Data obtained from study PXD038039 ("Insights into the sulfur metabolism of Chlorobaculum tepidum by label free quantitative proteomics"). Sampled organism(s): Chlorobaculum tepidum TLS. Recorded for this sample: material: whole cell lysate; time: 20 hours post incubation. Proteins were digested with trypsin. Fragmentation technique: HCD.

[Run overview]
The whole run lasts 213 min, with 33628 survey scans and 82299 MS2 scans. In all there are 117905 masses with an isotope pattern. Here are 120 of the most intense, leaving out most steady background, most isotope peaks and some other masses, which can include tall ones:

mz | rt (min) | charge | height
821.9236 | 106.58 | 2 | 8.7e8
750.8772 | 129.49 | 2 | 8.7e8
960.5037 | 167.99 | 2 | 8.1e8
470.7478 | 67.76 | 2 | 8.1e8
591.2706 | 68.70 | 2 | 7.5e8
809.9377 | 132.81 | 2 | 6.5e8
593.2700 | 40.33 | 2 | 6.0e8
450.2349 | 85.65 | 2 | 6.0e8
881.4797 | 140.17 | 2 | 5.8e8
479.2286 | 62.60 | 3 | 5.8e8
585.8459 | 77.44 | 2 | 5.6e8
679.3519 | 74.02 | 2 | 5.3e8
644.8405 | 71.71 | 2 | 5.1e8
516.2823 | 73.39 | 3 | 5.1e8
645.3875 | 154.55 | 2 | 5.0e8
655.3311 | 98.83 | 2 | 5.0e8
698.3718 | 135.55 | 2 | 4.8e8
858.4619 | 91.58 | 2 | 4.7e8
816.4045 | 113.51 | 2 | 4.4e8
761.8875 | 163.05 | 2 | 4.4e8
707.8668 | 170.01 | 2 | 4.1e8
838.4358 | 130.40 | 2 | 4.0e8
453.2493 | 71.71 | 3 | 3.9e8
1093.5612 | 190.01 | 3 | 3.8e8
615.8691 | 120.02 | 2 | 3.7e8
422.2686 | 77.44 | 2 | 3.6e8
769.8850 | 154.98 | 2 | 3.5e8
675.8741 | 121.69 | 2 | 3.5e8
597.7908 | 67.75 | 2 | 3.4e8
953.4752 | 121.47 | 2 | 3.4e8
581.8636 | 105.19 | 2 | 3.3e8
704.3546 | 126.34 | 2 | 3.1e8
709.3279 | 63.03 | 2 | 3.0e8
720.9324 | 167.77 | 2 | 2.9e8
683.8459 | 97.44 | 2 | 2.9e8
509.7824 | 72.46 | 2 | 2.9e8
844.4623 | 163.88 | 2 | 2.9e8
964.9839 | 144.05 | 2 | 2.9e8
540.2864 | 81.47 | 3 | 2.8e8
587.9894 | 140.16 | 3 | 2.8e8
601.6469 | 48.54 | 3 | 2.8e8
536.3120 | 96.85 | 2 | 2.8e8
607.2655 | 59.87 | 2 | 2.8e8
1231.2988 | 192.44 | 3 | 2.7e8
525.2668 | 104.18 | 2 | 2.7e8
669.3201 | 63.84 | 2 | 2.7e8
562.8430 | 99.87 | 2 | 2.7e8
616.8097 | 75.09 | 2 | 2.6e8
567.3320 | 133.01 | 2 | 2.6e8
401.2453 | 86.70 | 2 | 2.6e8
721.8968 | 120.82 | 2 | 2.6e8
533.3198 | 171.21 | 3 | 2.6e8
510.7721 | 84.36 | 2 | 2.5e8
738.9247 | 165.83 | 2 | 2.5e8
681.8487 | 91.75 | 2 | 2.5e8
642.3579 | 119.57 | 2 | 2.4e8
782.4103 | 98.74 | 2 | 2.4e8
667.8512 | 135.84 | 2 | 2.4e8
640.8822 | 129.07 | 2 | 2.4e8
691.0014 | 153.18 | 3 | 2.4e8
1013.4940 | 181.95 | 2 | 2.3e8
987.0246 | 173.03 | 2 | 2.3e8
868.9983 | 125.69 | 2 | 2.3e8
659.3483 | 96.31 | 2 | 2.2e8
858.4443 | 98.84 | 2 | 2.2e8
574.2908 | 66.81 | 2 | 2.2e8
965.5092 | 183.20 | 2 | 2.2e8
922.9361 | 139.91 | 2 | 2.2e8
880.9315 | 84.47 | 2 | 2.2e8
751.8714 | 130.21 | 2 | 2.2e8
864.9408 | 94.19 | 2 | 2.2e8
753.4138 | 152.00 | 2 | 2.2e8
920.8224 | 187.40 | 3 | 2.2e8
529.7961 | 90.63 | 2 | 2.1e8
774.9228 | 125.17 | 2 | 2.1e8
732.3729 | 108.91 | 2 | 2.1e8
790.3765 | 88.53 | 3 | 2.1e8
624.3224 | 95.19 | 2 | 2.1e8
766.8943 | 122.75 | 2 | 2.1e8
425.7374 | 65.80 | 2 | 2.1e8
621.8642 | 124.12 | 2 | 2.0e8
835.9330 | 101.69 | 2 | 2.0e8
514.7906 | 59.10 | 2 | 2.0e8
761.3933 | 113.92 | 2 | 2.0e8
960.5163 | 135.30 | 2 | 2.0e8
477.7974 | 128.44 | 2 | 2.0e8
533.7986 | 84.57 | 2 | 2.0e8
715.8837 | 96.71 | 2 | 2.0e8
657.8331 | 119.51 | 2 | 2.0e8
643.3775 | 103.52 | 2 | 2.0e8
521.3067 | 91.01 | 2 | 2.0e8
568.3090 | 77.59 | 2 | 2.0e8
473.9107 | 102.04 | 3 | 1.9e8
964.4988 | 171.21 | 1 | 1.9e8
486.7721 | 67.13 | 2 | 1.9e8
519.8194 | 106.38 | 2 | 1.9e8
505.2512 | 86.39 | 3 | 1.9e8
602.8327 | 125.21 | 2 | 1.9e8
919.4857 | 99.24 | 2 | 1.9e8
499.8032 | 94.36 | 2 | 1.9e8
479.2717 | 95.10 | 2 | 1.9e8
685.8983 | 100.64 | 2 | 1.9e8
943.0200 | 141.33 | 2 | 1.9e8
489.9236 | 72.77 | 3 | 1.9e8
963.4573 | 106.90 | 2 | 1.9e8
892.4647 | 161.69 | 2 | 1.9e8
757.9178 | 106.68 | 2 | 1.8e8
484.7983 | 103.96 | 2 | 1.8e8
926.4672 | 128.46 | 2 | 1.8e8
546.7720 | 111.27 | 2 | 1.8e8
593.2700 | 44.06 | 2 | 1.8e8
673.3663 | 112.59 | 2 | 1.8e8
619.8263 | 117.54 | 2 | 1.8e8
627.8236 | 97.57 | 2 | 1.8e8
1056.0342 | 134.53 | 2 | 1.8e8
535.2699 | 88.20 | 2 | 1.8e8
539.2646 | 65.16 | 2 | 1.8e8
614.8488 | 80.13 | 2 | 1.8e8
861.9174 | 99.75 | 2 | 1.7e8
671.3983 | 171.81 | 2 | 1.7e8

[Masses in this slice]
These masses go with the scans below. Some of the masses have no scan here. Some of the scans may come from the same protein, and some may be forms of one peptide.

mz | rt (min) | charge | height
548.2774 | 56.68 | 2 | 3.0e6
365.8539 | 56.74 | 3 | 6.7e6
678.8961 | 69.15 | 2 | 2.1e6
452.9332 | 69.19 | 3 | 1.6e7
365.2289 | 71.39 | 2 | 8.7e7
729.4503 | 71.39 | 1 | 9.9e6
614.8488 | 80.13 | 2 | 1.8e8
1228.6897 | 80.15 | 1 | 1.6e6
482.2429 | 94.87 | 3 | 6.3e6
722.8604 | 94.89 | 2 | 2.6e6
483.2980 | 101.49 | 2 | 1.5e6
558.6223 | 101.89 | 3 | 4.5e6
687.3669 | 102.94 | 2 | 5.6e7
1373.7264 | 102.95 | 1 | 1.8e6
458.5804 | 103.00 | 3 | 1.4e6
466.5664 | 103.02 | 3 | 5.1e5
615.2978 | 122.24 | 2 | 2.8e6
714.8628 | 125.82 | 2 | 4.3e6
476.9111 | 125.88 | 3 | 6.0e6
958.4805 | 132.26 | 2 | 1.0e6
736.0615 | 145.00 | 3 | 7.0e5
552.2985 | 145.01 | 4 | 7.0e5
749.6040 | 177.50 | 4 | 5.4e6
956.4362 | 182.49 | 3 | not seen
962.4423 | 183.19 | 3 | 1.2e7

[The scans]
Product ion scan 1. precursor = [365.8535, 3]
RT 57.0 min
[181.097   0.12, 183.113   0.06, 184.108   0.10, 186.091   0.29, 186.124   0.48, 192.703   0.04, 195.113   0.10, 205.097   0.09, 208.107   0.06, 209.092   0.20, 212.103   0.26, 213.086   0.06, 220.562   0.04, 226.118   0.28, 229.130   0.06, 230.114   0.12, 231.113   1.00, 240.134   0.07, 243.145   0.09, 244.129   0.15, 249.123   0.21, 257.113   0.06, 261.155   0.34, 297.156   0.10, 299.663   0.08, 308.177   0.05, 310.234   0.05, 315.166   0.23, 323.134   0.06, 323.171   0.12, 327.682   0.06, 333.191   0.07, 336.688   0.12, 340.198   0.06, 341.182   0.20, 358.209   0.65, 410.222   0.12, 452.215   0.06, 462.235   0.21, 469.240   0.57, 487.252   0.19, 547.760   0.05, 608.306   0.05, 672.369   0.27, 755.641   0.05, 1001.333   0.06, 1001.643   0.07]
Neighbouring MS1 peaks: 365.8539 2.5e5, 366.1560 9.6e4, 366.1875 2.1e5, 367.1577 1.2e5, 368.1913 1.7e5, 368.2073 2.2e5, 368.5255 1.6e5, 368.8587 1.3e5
Peak labels: y2-H2O (243.145), y4^2 (244.129), a2 (249.123), y2 (261.155), int GKE-H2O (297.156), y5-NH3^2 (299.663), y5^2 (308.177), int GKE (315.166), y6-H2O^2 (327.682), int FGK (333.191), y6^2 (336.688), y3-H2O (340.198), y3-NH3 (341.182), y3 (358.209), y7^2 (410.222), int FGKE (462.235), y4-H2O (469.240), y4 (487.252), y6 (672.369)
Leading candidate: EFFGKEPNK, 99%

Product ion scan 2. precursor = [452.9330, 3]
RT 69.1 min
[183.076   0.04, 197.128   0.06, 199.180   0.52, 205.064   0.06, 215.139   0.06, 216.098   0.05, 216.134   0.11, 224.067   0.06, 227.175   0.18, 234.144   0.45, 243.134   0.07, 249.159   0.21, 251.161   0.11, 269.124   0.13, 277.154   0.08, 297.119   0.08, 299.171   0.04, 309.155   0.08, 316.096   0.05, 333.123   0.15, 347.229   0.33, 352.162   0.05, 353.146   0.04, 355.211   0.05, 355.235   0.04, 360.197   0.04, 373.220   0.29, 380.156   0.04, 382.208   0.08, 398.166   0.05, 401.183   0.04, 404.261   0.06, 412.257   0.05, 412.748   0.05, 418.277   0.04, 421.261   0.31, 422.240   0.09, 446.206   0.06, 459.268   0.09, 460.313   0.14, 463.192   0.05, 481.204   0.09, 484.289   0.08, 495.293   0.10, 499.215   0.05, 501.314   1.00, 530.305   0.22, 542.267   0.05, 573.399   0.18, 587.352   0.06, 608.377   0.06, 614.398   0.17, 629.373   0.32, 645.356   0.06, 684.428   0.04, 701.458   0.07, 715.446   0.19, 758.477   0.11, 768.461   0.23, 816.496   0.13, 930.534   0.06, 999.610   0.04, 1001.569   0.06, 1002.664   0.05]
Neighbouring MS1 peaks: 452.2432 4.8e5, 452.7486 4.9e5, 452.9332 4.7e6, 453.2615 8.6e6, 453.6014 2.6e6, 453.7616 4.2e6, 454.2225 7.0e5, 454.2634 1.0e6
Peak labels: a2 (199.180), b2 (227.175), y4^2 (251.161), int PTR (355.211), y3 (404.261), y4-NH3 (484.289), y4 (501.314), y5 (614.398), y6 (715.446), y7 (816.496), y8 (930.534), y9 (1001.569)
Leading candidate: LIEANTTIPTRK, 99%
Likely also present: M(+15.99)GQLILSK, charge 2, m/z 453.26; its peaks: b2 (205.064), y2 (234.144), b3 (333.123), y3 (347.229), b4 (446.206), y4 (460.313), y5 (573.399), y6 (701.458), y7 (758.477)

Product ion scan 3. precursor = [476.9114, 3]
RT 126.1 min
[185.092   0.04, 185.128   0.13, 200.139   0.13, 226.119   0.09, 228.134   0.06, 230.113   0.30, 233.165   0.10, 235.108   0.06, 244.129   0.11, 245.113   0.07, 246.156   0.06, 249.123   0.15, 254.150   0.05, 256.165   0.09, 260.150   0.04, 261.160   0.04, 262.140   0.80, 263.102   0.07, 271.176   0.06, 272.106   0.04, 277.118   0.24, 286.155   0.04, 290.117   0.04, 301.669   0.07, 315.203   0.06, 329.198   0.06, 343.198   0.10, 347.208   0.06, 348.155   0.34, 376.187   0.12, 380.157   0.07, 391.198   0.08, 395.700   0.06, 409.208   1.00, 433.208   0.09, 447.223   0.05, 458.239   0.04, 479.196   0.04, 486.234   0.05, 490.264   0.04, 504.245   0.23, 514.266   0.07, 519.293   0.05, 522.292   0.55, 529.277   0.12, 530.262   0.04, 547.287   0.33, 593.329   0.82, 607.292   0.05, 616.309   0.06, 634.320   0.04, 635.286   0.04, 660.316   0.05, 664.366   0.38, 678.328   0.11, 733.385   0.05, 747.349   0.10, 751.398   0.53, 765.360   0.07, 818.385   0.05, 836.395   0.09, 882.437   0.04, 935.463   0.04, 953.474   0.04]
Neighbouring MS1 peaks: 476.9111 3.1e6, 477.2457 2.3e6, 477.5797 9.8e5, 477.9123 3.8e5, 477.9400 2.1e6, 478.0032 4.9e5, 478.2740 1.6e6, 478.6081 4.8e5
Peak labels: int AL (185.128), b2 (200.139), b4-NH3^2 (230.113), int LF-CO (233.165), int FD-CO (235.108), y2-H2O (244.129), y2-NH3 (245.113), int FE-CO (249.123), int AAL (256.165), int LF (261.160), y2 (262.140), int FD (263.102), int AMS-H2O (272.106), int FE (277.118), int AMS (290.117), b3-H2O (329.198), int SAAL (343.198), b3 (347.208), int FEA (348.155), int LFD (376.187), y3-H2O (391.198), y3 (409.208), y8-NH3^2 (433.208), int ALFD (447.223), b4-H2O (458.239), int FEAM (479.196), a5 (519.293), y4 (522.292), b5-H2O (529.277), b5-NH3 (530.262), b5 (547.287), y5 (593.329), b6-H2O (660.316), y6 (664.366), b6 (678.328), y7-H2O (733.385), b7-H2O (747.349), y7 (751.398), b7 (765.360), b8-H2O (818.385), b8 (836.395), y8 (882.437), y9-H2O (935.463), y9 (953.474)
Leading candidate: AKFEAMSAALFDK, 99%

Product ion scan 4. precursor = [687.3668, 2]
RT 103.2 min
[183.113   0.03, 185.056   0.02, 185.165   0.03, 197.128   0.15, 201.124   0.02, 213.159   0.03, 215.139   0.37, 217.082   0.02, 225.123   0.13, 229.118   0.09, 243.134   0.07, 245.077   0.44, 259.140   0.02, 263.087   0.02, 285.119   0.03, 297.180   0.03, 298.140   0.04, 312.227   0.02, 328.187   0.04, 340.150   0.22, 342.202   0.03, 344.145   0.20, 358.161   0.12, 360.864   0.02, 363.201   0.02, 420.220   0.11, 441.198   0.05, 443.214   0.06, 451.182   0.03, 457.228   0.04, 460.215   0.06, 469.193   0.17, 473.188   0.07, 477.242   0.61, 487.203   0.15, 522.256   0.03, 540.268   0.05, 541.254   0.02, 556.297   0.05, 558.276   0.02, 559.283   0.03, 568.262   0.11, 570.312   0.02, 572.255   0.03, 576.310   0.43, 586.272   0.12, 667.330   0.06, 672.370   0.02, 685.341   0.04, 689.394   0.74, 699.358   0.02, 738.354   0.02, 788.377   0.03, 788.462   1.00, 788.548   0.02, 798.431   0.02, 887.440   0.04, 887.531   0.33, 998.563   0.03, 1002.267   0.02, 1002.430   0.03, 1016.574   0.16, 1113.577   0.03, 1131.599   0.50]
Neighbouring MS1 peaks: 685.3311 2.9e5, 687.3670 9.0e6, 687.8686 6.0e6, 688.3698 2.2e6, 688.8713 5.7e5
Peak labels: int VL-CO (185.165), int ID-CO (201.124), int VL (213.159), a2 (215.139), int DE-CO (217.082), b2-H2O (225.123), int ID (229.118), b2 (243.134), int DE (245.077), y2-NH3 (259.140), int VVL (312.227), int EVV (328.187), b3-H2O (340.150), int DEV (344.145), b3 (358.161), y3 (363.201), y4 (420.220), int DEVV (443.214), int IDEV (457.228), y5-NH3 (460.215), b4-H2O (469.193), y5 (477.242), b4 (487.203), a5 (558.276), y6-NH3 (559.283), b5-H2O (568.262), y6 (576.310), b5 (586.272), b6-H2O (667.330), y7-NH3 (672.370), b6 (685.341), y7 (689.394), y8 (788.462), b7 (798.431), y9 (887.531), y10-H2O (998.563), y10 (1016.574), y11 (1131.599)
Leading candidate: EIDEVVLVGGSTR, 99%

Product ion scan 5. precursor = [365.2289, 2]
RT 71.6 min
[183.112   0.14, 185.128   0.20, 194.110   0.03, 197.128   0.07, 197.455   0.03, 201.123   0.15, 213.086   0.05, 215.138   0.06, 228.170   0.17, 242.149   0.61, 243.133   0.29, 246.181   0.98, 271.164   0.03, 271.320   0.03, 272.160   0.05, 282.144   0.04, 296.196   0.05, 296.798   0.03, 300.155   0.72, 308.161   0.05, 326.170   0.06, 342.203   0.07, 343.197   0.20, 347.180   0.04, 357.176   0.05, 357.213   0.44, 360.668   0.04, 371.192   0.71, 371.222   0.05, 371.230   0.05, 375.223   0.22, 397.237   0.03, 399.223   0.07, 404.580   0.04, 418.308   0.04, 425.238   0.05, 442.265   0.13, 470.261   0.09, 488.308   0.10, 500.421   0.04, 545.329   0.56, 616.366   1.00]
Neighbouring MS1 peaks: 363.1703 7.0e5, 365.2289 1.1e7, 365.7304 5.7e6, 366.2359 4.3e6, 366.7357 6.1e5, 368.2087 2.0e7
Peak labels: b2 (185.128), int LE-CO (215.138), y2-H2O (228.170), b3 (242.149), int LE (243.133), y2 (246.181), int GLE-H2O (282.144), int GLE (300.155), int LEV (342.203), y3-H2O (357.213), int AGLE (371.192), y3 (375.223), int GLEV (399.223), y4 (488.308), y5 (545.329), y6 (616.366)
Leading candidate: IAGLEVK, 99%

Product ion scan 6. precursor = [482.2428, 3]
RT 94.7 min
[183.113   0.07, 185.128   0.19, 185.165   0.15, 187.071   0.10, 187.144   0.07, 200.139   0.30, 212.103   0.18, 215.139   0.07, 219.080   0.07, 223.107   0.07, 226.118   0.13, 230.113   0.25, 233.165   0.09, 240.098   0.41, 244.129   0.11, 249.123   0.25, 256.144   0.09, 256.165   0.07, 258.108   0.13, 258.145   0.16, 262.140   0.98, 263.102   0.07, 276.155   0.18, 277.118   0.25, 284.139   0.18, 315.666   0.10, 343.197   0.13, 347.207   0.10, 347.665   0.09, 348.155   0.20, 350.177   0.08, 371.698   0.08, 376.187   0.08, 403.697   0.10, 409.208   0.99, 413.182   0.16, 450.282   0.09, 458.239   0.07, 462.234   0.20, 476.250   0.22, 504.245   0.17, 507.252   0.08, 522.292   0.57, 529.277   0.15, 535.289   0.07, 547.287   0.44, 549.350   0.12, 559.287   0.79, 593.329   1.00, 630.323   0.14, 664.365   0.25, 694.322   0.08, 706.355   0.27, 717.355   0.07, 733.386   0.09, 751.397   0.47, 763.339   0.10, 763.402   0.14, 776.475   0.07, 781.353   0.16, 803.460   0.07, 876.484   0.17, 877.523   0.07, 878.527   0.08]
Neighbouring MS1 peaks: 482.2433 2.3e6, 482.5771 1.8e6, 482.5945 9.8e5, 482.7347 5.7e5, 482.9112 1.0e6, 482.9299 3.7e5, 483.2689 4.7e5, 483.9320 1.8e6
Relative to scan 3, the neutral mass is about 15.99 Da heavier. Recurring here: that scan's b3, b5, y2, y3, y4, y5, y6 and y7. Shifted by that mass: scan 3's b6 to 694.322, b7 to 781.353.
Peak labels: b2-NH3 (183.113), int AL (185.128), b2 (200.139), int AM(+15.99) (219.080), b4-NH3^2 (230.113), y2-H2O (244.129), int FE-CO (249.123), int AAL (256.165), y2 (262.140), int FD (263.102), int FE (277.118), int SAAL (343.197), b3 (347.207), b6^2 (347.665), int FEA (348.155), int LFD (376.187), y3 (409.208), b4-H2O (458.239), b4 (476.250), y4 (522.292), b5-H2O (529.277), b5 (547.287), y5 (593.329), b6-CH4SO (630.323), y6 (664.365), b6 (694.322), b7-CH4SO (717.355), y7-H2O (733.386), y7 (751.397), b7-H2O (763.339), b7 (781.353)
Leading candidate: AKFEAM(+15.99)SAALFDK, 99%

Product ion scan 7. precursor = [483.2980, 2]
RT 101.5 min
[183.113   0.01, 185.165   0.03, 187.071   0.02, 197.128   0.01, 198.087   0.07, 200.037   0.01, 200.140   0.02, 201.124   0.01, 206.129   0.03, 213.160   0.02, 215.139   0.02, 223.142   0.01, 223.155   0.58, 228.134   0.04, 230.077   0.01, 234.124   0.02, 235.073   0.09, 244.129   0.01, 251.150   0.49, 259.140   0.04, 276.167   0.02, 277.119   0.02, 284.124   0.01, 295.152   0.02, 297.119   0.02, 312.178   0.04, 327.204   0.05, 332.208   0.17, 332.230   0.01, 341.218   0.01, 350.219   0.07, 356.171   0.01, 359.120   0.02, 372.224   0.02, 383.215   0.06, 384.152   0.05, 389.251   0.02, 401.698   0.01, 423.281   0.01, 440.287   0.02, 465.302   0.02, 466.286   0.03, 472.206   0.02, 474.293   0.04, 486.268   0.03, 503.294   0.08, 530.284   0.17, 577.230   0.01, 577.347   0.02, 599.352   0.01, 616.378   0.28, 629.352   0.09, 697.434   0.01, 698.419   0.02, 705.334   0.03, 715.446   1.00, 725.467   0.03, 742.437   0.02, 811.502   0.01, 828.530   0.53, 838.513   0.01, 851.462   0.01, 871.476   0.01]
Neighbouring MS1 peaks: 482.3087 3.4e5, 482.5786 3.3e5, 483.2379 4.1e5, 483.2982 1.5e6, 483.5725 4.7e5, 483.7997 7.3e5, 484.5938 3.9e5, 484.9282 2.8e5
Peak labels: int LV-CO (185.165), int LT-H2O (197.128), int IN-CO (200.140), int LV (213.160), int LT (215.139), a2 (223.155), int IN (228.134), b2 (251.150), y2-NH3 (259.140), y2 (276.167), int VIN (327.204), b3-H2O (332.208), int INL (341.218), b3 (350.219), y3-NH3 (372.224), y3 (389.251), int LVIN (440.287), precursor-H2O^2 (474.293), y4-NH3 (486.268), y4 (503.294), b5 (577.347), y5-NH3 (599.352), y5 (616.378), y6-H2O (697.434), y6-NH3 (698.419), y6 (715.446), y7-NH3 (811.502), y7 (828.530)
Leading candidate: HLVINLTR, 99%

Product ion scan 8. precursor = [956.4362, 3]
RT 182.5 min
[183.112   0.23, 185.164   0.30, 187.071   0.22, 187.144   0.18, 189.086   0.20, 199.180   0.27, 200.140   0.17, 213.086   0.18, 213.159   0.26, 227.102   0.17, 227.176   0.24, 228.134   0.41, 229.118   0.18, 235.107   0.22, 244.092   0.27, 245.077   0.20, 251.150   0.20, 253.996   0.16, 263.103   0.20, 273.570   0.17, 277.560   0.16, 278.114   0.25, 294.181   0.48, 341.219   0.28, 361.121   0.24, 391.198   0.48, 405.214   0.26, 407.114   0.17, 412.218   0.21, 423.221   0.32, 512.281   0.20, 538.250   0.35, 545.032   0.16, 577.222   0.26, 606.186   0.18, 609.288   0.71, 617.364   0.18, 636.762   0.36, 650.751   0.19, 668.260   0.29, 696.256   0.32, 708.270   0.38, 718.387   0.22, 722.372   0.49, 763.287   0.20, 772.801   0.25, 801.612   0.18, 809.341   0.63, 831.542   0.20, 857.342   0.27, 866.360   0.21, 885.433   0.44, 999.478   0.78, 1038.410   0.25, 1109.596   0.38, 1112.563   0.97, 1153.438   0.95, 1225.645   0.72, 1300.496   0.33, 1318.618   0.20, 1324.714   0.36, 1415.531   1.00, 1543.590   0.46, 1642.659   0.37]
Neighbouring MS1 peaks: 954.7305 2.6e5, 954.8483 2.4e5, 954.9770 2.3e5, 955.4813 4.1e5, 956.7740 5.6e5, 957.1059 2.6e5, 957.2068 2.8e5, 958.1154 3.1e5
Peak labels: int VI-CO (185.164), int AD (187.071), b2 (189.086), int II-CO (199.180), int QV-CO (200.140), int VI (213.159), int II (227.176), int QV (228.134), int DF-CO (235.107), int DQ (244.092), int DE (245.077), int HL (251.150), int DF (263.103), int NY (278.114), y2 (294.181), int QVI (341.219), int INY (391.198), y3-H2O (405.214), y3 (423.221), y4 (538.250), b12^2 (577.222), y5 (609.288), b13^2 (650.751), a7 (668.260), b7 (696.256), b14^2 (708.270), y6 (722.372), b15-H2O^2 (763.287), b8 (809.341), b9 (866.360), y7 (885.433), y8 (999.478), b11 (1038.410), y9 (1112.563), b12 (1153.438), y10 (1225.645), b13 (1300.496), y11 (1324.714), b14 (1415.531), b15 (1543.590), b16 (1642.659)
Leading candidate: STDGD(-18.01)THLGGDDFDQVIINYLADEFK, 30%; else STD(-18.01)GDTHLGGDDFDQVIINYLADEFK, 30%; else STDGDT(-18.01)HLGGDDFDQVIINYLADEFK, 30%; else anything else, 10%
The fragments leave the site open.

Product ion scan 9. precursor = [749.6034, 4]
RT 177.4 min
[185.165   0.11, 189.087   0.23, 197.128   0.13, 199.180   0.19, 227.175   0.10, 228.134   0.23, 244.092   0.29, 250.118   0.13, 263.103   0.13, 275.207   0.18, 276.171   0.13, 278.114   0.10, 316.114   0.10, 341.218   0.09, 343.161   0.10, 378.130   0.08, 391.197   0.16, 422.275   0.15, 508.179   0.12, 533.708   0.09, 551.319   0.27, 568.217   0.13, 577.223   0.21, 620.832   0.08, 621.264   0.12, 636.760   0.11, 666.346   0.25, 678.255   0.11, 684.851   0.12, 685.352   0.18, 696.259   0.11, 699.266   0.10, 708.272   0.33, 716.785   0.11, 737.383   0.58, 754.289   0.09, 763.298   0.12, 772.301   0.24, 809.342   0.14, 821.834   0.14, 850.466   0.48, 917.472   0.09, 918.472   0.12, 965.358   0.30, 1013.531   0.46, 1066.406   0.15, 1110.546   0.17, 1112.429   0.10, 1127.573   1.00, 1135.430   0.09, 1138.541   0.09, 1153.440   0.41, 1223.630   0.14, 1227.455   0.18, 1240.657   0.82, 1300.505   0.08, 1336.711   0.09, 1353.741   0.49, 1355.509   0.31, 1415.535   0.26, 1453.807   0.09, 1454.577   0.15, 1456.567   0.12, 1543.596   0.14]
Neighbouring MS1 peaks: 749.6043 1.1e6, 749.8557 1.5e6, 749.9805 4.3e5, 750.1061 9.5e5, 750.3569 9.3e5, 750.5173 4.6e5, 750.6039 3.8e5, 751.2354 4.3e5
Peak labels: b2 (189.087), int II-CO (199.180), int II (227.175), int QV (228.134), int DQ (244.092), int NY-CO (250.118), int DF (263.103), y2 (275.207), int FK (276.171), int NY (278.114), int ADE (316.114), int QVI (341.218), int DQV (343.161), int DDF (378.130), int INY (391.197), y3 (422.275), y4 (551.319), b12-H2O^2 (568.217), b12^2 (577.223), y10^2 (620.832), y5 (666.346), b7 (696.259), b14-H2O^2 (699.266), b14^2 (708.272), y6 (737.383), b15-H2O^2 (763.298), b15^2 (772.301), b8 (809.342), b16^2 (821.834), y7 (850.466), y8 (1013.531), y9-NH3 (1110.546), y9 (1127.573), b12-H2O (1135.430), b12 (1153.440), y10-NH3 (1223.630), y10 (1240.657), b13 (1300.505), y11-NH3 (1336.711), y11 (1353.741), b14 (1415.535), b15 (1543.596)
Leading candidate: STDGD(-18.01)THLGGDDFDQVIINYLADEFKK, 30%; else STDGDT(-18.01)HLGGDDFDQVIINYLADEFKK, 25%; else STD(-18.01)GDTHLGGDDFDQVIINYLADEFKK, 25%; else anything else, 20%
The fragments leave the site open.

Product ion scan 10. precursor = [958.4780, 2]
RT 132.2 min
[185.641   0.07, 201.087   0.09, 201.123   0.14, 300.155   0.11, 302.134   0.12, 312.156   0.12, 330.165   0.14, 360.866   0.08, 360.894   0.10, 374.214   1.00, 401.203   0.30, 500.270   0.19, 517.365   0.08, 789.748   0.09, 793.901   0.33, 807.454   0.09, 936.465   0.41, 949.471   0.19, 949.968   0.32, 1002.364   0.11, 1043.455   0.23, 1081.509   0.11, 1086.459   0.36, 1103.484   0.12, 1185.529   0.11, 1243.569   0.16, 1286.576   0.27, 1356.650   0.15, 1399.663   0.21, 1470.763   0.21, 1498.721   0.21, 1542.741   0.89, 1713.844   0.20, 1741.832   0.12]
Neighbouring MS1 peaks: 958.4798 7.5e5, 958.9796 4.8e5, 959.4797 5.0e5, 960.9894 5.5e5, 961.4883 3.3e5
Peak labels: int EA (201.087), b2 (201.123), int EAV (300.155), int TEA (302.134), b3-H2O (312.156), b3 (330.165), y3 (374.214), b4 (401.203), b5 (500.270), y14^2 (793.901), precursor-H2O^2 (949.471), precursor-NH3^2 (949.968), y9-NH3 (1086.459), y9 (1103.484), y10-NH3 (1185.529), y11-NH3 (1286.576), y12-NH3 (1399.663), y13-NH3 (1498.721), b14 (1542.741), a16 (1713.844), b16 (1741.832)
Leading candidate: VTEAVITVPAYFNDAQR + a sodium ion in place of a proton (+21.982 Da) (site open), 40%; else anything else, 60%

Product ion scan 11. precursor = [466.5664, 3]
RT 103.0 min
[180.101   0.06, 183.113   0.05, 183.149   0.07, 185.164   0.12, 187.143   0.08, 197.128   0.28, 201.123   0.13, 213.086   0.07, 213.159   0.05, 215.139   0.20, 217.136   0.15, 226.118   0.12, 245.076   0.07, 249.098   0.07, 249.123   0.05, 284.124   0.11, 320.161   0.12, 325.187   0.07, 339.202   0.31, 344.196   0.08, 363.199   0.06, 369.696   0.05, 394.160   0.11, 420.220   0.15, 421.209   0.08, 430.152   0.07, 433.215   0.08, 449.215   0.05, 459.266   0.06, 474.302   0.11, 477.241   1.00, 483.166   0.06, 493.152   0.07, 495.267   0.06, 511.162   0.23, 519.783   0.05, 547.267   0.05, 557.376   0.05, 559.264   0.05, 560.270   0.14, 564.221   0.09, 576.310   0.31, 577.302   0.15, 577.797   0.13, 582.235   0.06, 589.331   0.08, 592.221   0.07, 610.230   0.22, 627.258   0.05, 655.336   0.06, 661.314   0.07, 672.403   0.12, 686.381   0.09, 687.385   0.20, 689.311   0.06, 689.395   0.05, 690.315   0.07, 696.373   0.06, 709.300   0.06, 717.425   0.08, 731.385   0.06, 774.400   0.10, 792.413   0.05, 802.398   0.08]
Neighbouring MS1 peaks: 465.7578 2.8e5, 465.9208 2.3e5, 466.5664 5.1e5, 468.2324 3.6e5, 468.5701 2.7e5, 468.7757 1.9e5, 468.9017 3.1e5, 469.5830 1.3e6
Compared with scan 4, this peptide measures about 23.96 Da heavier. Shared peaks include that scan's y3, y4, y5, y6 and y7. Shifted by that mass: scan 4's b4 to 511.162, b5 to 610.230, b6 to 709.300.
Peak labels: y3 (363.199), y4 (420.220), y5 (477.241), a4 (483.166), b4-H2O (493.152), b4 (511.162), y6 (576.310), a5 (582.235), b5-H2O (592.221), b5 (610.230), y7 (689.395), b6 (709.300)
Leading candidate: EIDEVVLVGGSTR + an aluminium ion in place of three protons (+23.958 Da) (site open), 90%

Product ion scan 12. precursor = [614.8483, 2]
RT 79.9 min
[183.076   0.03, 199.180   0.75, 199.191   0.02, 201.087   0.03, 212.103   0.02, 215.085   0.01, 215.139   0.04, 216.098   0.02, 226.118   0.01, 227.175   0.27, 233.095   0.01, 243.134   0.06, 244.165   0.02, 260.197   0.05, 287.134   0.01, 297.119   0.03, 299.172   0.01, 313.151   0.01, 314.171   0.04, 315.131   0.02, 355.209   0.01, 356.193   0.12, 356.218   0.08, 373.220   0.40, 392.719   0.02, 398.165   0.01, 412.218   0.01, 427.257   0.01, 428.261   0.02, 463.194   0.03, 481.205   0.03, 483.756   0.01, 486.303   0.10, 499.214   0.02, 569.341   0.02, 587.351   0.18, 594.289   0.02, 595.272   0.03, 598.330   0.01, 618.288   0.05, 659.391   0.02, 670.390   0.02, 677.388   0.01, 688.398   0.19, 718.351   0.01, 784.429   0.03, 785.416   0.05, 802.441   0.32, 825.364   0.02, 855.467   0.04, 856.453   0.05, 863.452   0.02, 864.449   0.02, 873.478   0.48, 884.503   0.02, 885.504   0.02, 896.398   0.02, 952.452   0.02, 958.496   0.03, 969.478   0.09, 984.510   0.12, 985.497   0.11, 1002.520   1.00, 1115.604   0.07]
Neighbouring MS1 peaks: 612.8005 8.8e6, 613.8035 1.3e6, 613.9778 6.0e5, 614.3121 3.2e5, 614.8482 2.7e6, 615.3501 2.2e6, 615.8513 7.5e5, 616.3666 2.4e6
Relative to scan 2, this peptide measures about 128.10 Da lighter. The peaks in common include scan 2's b2. Shifted by that mass: scan 2's y4 to 373.220 (y3 here), y5 to 486.303 (y4 here), y6 to 587.351 (y5 here), y7 to 688.398 (y6 here), y8 to 802.441 (y7 here).
Peak labels: int EA-H2O (183.076), a2 (199.180), int EA (201.087), int TI (215.139), int NT (216.098), b2 (227.175), int IE (243.134), int ANT (287.134), int EAN-H2O (297.119), int IEA (314.171), int EAN (315.131), y3-H2O (355.209), y3-NH3 (356.193), b3 (356.218), y3 (373.220), y7-H2O^2 (392.719), b4 (427.257), y4 (486.303), y5-H2O (569.341), y5 (587.351), y6-H2O (670.390), y6 (688.398), y7-H2O (784.429), y7-NH3 (785.416), y7 (802.441), y8-H2O (855.467), y8-NH3 (856.453), y8 (873.478), y9-H2O (984.510), y9-NH3 (985.497), y9 (1002.520), y10 (1115.604)
Leading candidate: LIEANTTIPTR, 99%

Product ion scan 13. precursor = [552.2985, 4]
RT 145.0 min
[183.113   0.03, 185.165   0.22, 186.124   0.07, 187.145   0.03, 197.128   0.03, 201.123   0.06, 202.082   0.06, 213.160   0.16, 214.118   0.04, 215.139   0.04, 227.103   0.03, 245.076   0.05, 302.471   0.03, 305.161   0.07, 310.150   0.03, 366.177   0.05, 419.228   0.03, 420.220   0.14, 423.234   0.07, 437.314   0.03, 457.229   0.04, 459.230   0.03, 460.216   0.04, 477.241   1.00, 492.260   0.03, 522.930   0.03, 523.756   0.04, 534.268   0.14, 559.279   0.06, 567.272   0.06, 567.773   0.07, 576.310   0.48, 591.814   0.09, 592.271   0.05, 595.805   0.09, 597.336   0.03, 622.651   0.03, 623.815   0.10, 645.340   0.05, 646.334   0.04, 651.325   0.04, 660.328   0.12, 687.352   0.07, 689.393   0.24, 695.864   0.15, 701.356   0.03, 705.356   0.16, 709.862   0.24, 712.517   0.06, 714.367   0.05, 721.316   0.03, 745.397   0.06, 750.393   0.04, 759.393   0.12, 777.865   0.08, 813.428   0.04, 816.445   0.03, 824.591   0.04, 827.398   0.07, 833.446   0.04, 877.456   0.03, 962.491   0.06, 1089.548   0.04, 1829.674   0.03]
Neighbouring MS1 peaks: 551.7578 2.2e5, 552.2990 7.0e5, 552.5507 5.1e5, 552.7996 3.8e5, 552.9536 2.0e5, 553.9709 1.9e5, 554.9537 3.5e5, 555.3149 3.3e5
Against scan 4, the neutral mass is about 832.45 Da heavier. Recurring here: that scan's y4, y6 and y7.
Peak labels: int VL-CO (185.165), b2 (202.082), int VL (213.160), int VGG (214.118), int DE (245.076), y4 (420.220), int IDEV (457.229), b4-H2O (459.230), b4-NH3 (460.216), b4 (477.241), y6-NH3 (559.279), y6 (576.310), b5 (592.271), b10^2 (595.805), b11-H2O^2 (651.325), b11^2 (660.328), b6-H2O (687.352), y7 (689.393), b6 (705.356), b12^2 (709.862), b13-H2O^2 (750.393), b13^2 (759.393), b7 (833.446), b8 (962.491)
Leading candidate: NSKFDIKEIDEVVLVGGSTR, 99%

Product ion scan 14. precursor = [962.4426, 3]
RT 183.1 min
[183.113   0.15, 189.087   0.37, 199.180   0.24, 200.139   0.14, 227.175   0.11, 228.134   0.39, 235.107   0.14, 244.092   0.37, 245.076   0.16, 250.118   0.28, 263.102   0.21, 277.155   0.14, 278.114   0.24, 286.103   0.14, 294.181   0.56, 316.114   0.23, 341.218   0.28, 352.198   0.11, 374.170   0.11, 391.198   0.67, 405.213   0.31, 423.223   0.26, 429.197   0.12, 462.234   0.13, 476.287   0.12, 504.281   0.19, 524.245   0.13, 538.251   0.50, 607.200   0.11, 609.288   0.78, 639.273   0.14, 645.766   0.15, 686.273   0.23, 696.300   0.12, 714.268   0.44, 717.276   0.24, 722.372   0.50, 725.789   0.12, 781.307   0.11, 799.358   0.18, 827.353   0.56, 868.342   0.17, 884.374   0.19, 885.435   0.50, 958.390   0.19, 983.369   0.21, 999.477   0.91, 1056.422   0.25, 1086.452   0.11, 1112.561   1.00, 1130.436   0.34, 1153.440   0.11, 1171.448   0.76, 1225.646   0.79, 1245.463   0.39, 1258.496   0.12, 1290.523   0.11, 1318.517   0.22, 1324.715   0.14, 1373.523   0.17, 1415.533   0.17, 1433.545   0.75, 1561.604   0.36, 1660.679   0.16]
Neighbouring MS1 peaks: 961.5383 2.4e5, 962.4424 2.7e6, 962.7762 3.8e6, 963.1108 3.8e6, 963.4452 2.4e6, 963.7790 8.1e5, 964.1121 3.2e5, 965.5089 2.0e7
Peak labels: b2 (189.087), int II-CO (199.180), int QV-CO (200.139), int II (227.175), int QV (228.134), int DF-CO (235.107), int DQ (244.092), int DE (245.076), int NY-CO (250.118), int DF (263.102), y2-NH3 (277.155), int NY (278.114), b3-H2O (286.103), y2 (294.181), int ADE (316.114), int QVI (341.218), int THL (352.198), int INY (391.198), y3-H2O (405.213), y3 (423.223), int LADE (429.197), int NYLA (462.234), int IINY (504.281), y4 (538.251), y5 (609.288), a7 (686.273), b7 (714.268), b14^2 (717.276), y6 (722.372), b15^2 (781.307), a8 (799.358), b8 (827.353), b9 (884.374), y7 (885.435), y8 (999.477), b11 (1056.422), y9 (1112.561), b12-H2O (1153.440), b12 (1171.448), y10 (1225.646), a13 (1290.523), b13 (1318.517), y11 (1324.715), b14-H2O (1415.533), b14 (1433.545), b15 (1561.604), b16 (1660.679)
Leading candidate: STDGDTHLGGDDFDQVIINYLADEFK, 99%

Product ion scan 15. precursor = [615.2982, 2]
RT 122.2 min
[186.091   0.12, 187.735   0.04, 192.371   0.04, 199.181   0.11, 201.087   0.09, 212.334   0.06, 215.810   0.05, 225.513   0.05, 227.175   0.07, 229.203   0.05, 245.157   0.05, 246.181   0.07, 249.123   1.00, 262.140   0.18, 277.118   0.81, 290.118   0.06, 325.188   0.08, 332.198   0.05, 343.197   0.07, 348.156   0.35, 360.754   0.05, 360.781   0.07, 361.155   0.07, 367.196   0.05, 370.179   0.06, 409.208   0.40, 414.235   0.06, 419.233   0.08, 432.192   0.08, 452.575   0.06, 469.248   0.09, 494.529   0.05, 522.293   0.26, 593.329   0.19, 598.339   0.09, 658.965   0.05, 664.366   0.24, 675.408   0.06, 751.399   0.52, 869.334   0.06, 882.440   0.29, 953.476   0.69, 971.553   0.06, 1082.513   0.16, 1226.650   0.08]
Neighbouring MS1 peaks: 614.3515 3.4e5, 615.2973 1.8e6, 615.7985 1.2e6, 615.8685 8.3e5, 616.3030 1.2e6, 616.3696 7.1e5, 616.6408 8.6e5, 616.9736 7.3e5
Against scan 3, the neutral mass is about 199.13 Da lighter. Shared peaks include that scan's y2, y3, y4, y5, y6, y7, y8 and y9. Moved by the same mass: that scan's b5 to 348.156 (b3 here).
Peak labels: int EA (201.087), a2 (249.123), y2 (262.140), b2 (277.118), int AMS (290.118), int ALF (332.198), int SAAL (343.197), b3 (348.156), int AMSA (361.155), y7-H2O^2 (367.196), y3 (409.208), y4 (522.293), y5 (593.329), y6 (664.366), y7 (751.399), y8 (882.440), y9 (953.476), y10 (1082.513)
Leading candidate: FEAMSAALFDK, 99%

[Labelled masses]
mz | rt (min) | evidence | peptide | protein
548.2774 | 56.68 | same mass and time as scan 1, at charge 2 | EFFGKEPNK | dnaK
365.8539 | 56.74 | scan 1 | EFFGKEPNK | dnaK
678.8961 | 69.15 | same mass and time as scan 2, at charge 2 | LIEANTTIPTRK | dnaK
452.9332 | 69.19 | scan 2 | LIEANTTIPTRK | dnaK
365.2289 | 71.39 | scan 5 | IAGLEVK | dnaK
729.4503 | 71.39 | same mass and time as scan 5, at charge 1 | IAGLEVK | dnaK
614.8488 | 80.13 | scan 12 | LIEANTTIPTR | dnaK
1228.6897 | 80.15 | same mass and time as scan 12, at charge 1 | LIEANTTIPTR | dnaK
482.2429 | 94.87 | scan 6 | AKFEAM(+15.99)SAALFDK | dnaK
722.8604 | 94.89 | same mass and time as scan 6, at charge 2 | AKFEAM(+15.99)SAALFDK | dnaK
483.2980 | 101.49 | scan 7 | HLVINLTR | dnaK
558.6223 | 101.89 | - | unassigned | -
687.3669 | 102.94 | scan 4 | EIDEVVLVGGSTR | dnaK
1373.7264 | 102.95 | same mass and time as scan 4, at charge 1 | EIDEVVLVGGSTR | dnaK
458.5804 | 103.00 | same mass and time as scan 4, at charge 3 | EIDEVVLVGGSTR | dnaK
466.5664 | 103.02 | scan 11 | EIDEVVLVGGSTR plus an aluminium ion in place of three protons (+23.958 Da), site not determined | dnaK
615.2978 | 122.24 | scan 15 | FEAMSAALFDK | dnaK
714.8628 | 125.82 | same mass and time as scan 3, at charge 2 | AKFEAMSAALFDK | dnaK
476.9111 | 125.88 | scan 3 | AKFEAMSAALFDK | dnaK
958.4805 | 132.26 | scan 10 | VTEAVITVPAYFNDAQR and a sodium ion in place of a proton (+21.982 Da), position not fixed by the fragments (only a guess) | dnaK, if the peptide is right
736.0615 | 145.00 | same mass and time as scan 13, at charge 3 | NSKFDIKEIDEVVLVGGSTR | dnaK
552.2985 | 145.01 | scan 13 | NSKFDIKEIDEVVLVGGSTR | dnaK
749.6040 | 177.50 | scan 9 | STDGD(-18.01)THLGGDDFDQVIINYLADEFKK (only a guess) | dnaK, if the peptide is right
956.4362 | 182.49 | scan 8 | STDGD(-18.01)THLGGDDFDQVIINYLADEFK (site uncertain) | dnaK
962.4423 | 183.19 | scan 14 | STDGDTHLGGDDFDQVIINYLADEFK | dnaK

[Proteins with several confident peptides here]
- Scans 1, 2, 3, 4, 5, 6, 7, 8, 11, 12, 13, 14 and 15: 10 peptides of Chaperone protein DnaK (dnaK, Q8KEP3). These scans cover residues 157-163, 213-238, 288-308, 319-338, 348-356 and 404-415 of its 633 residues. Scans 9 and 10 may belong here too.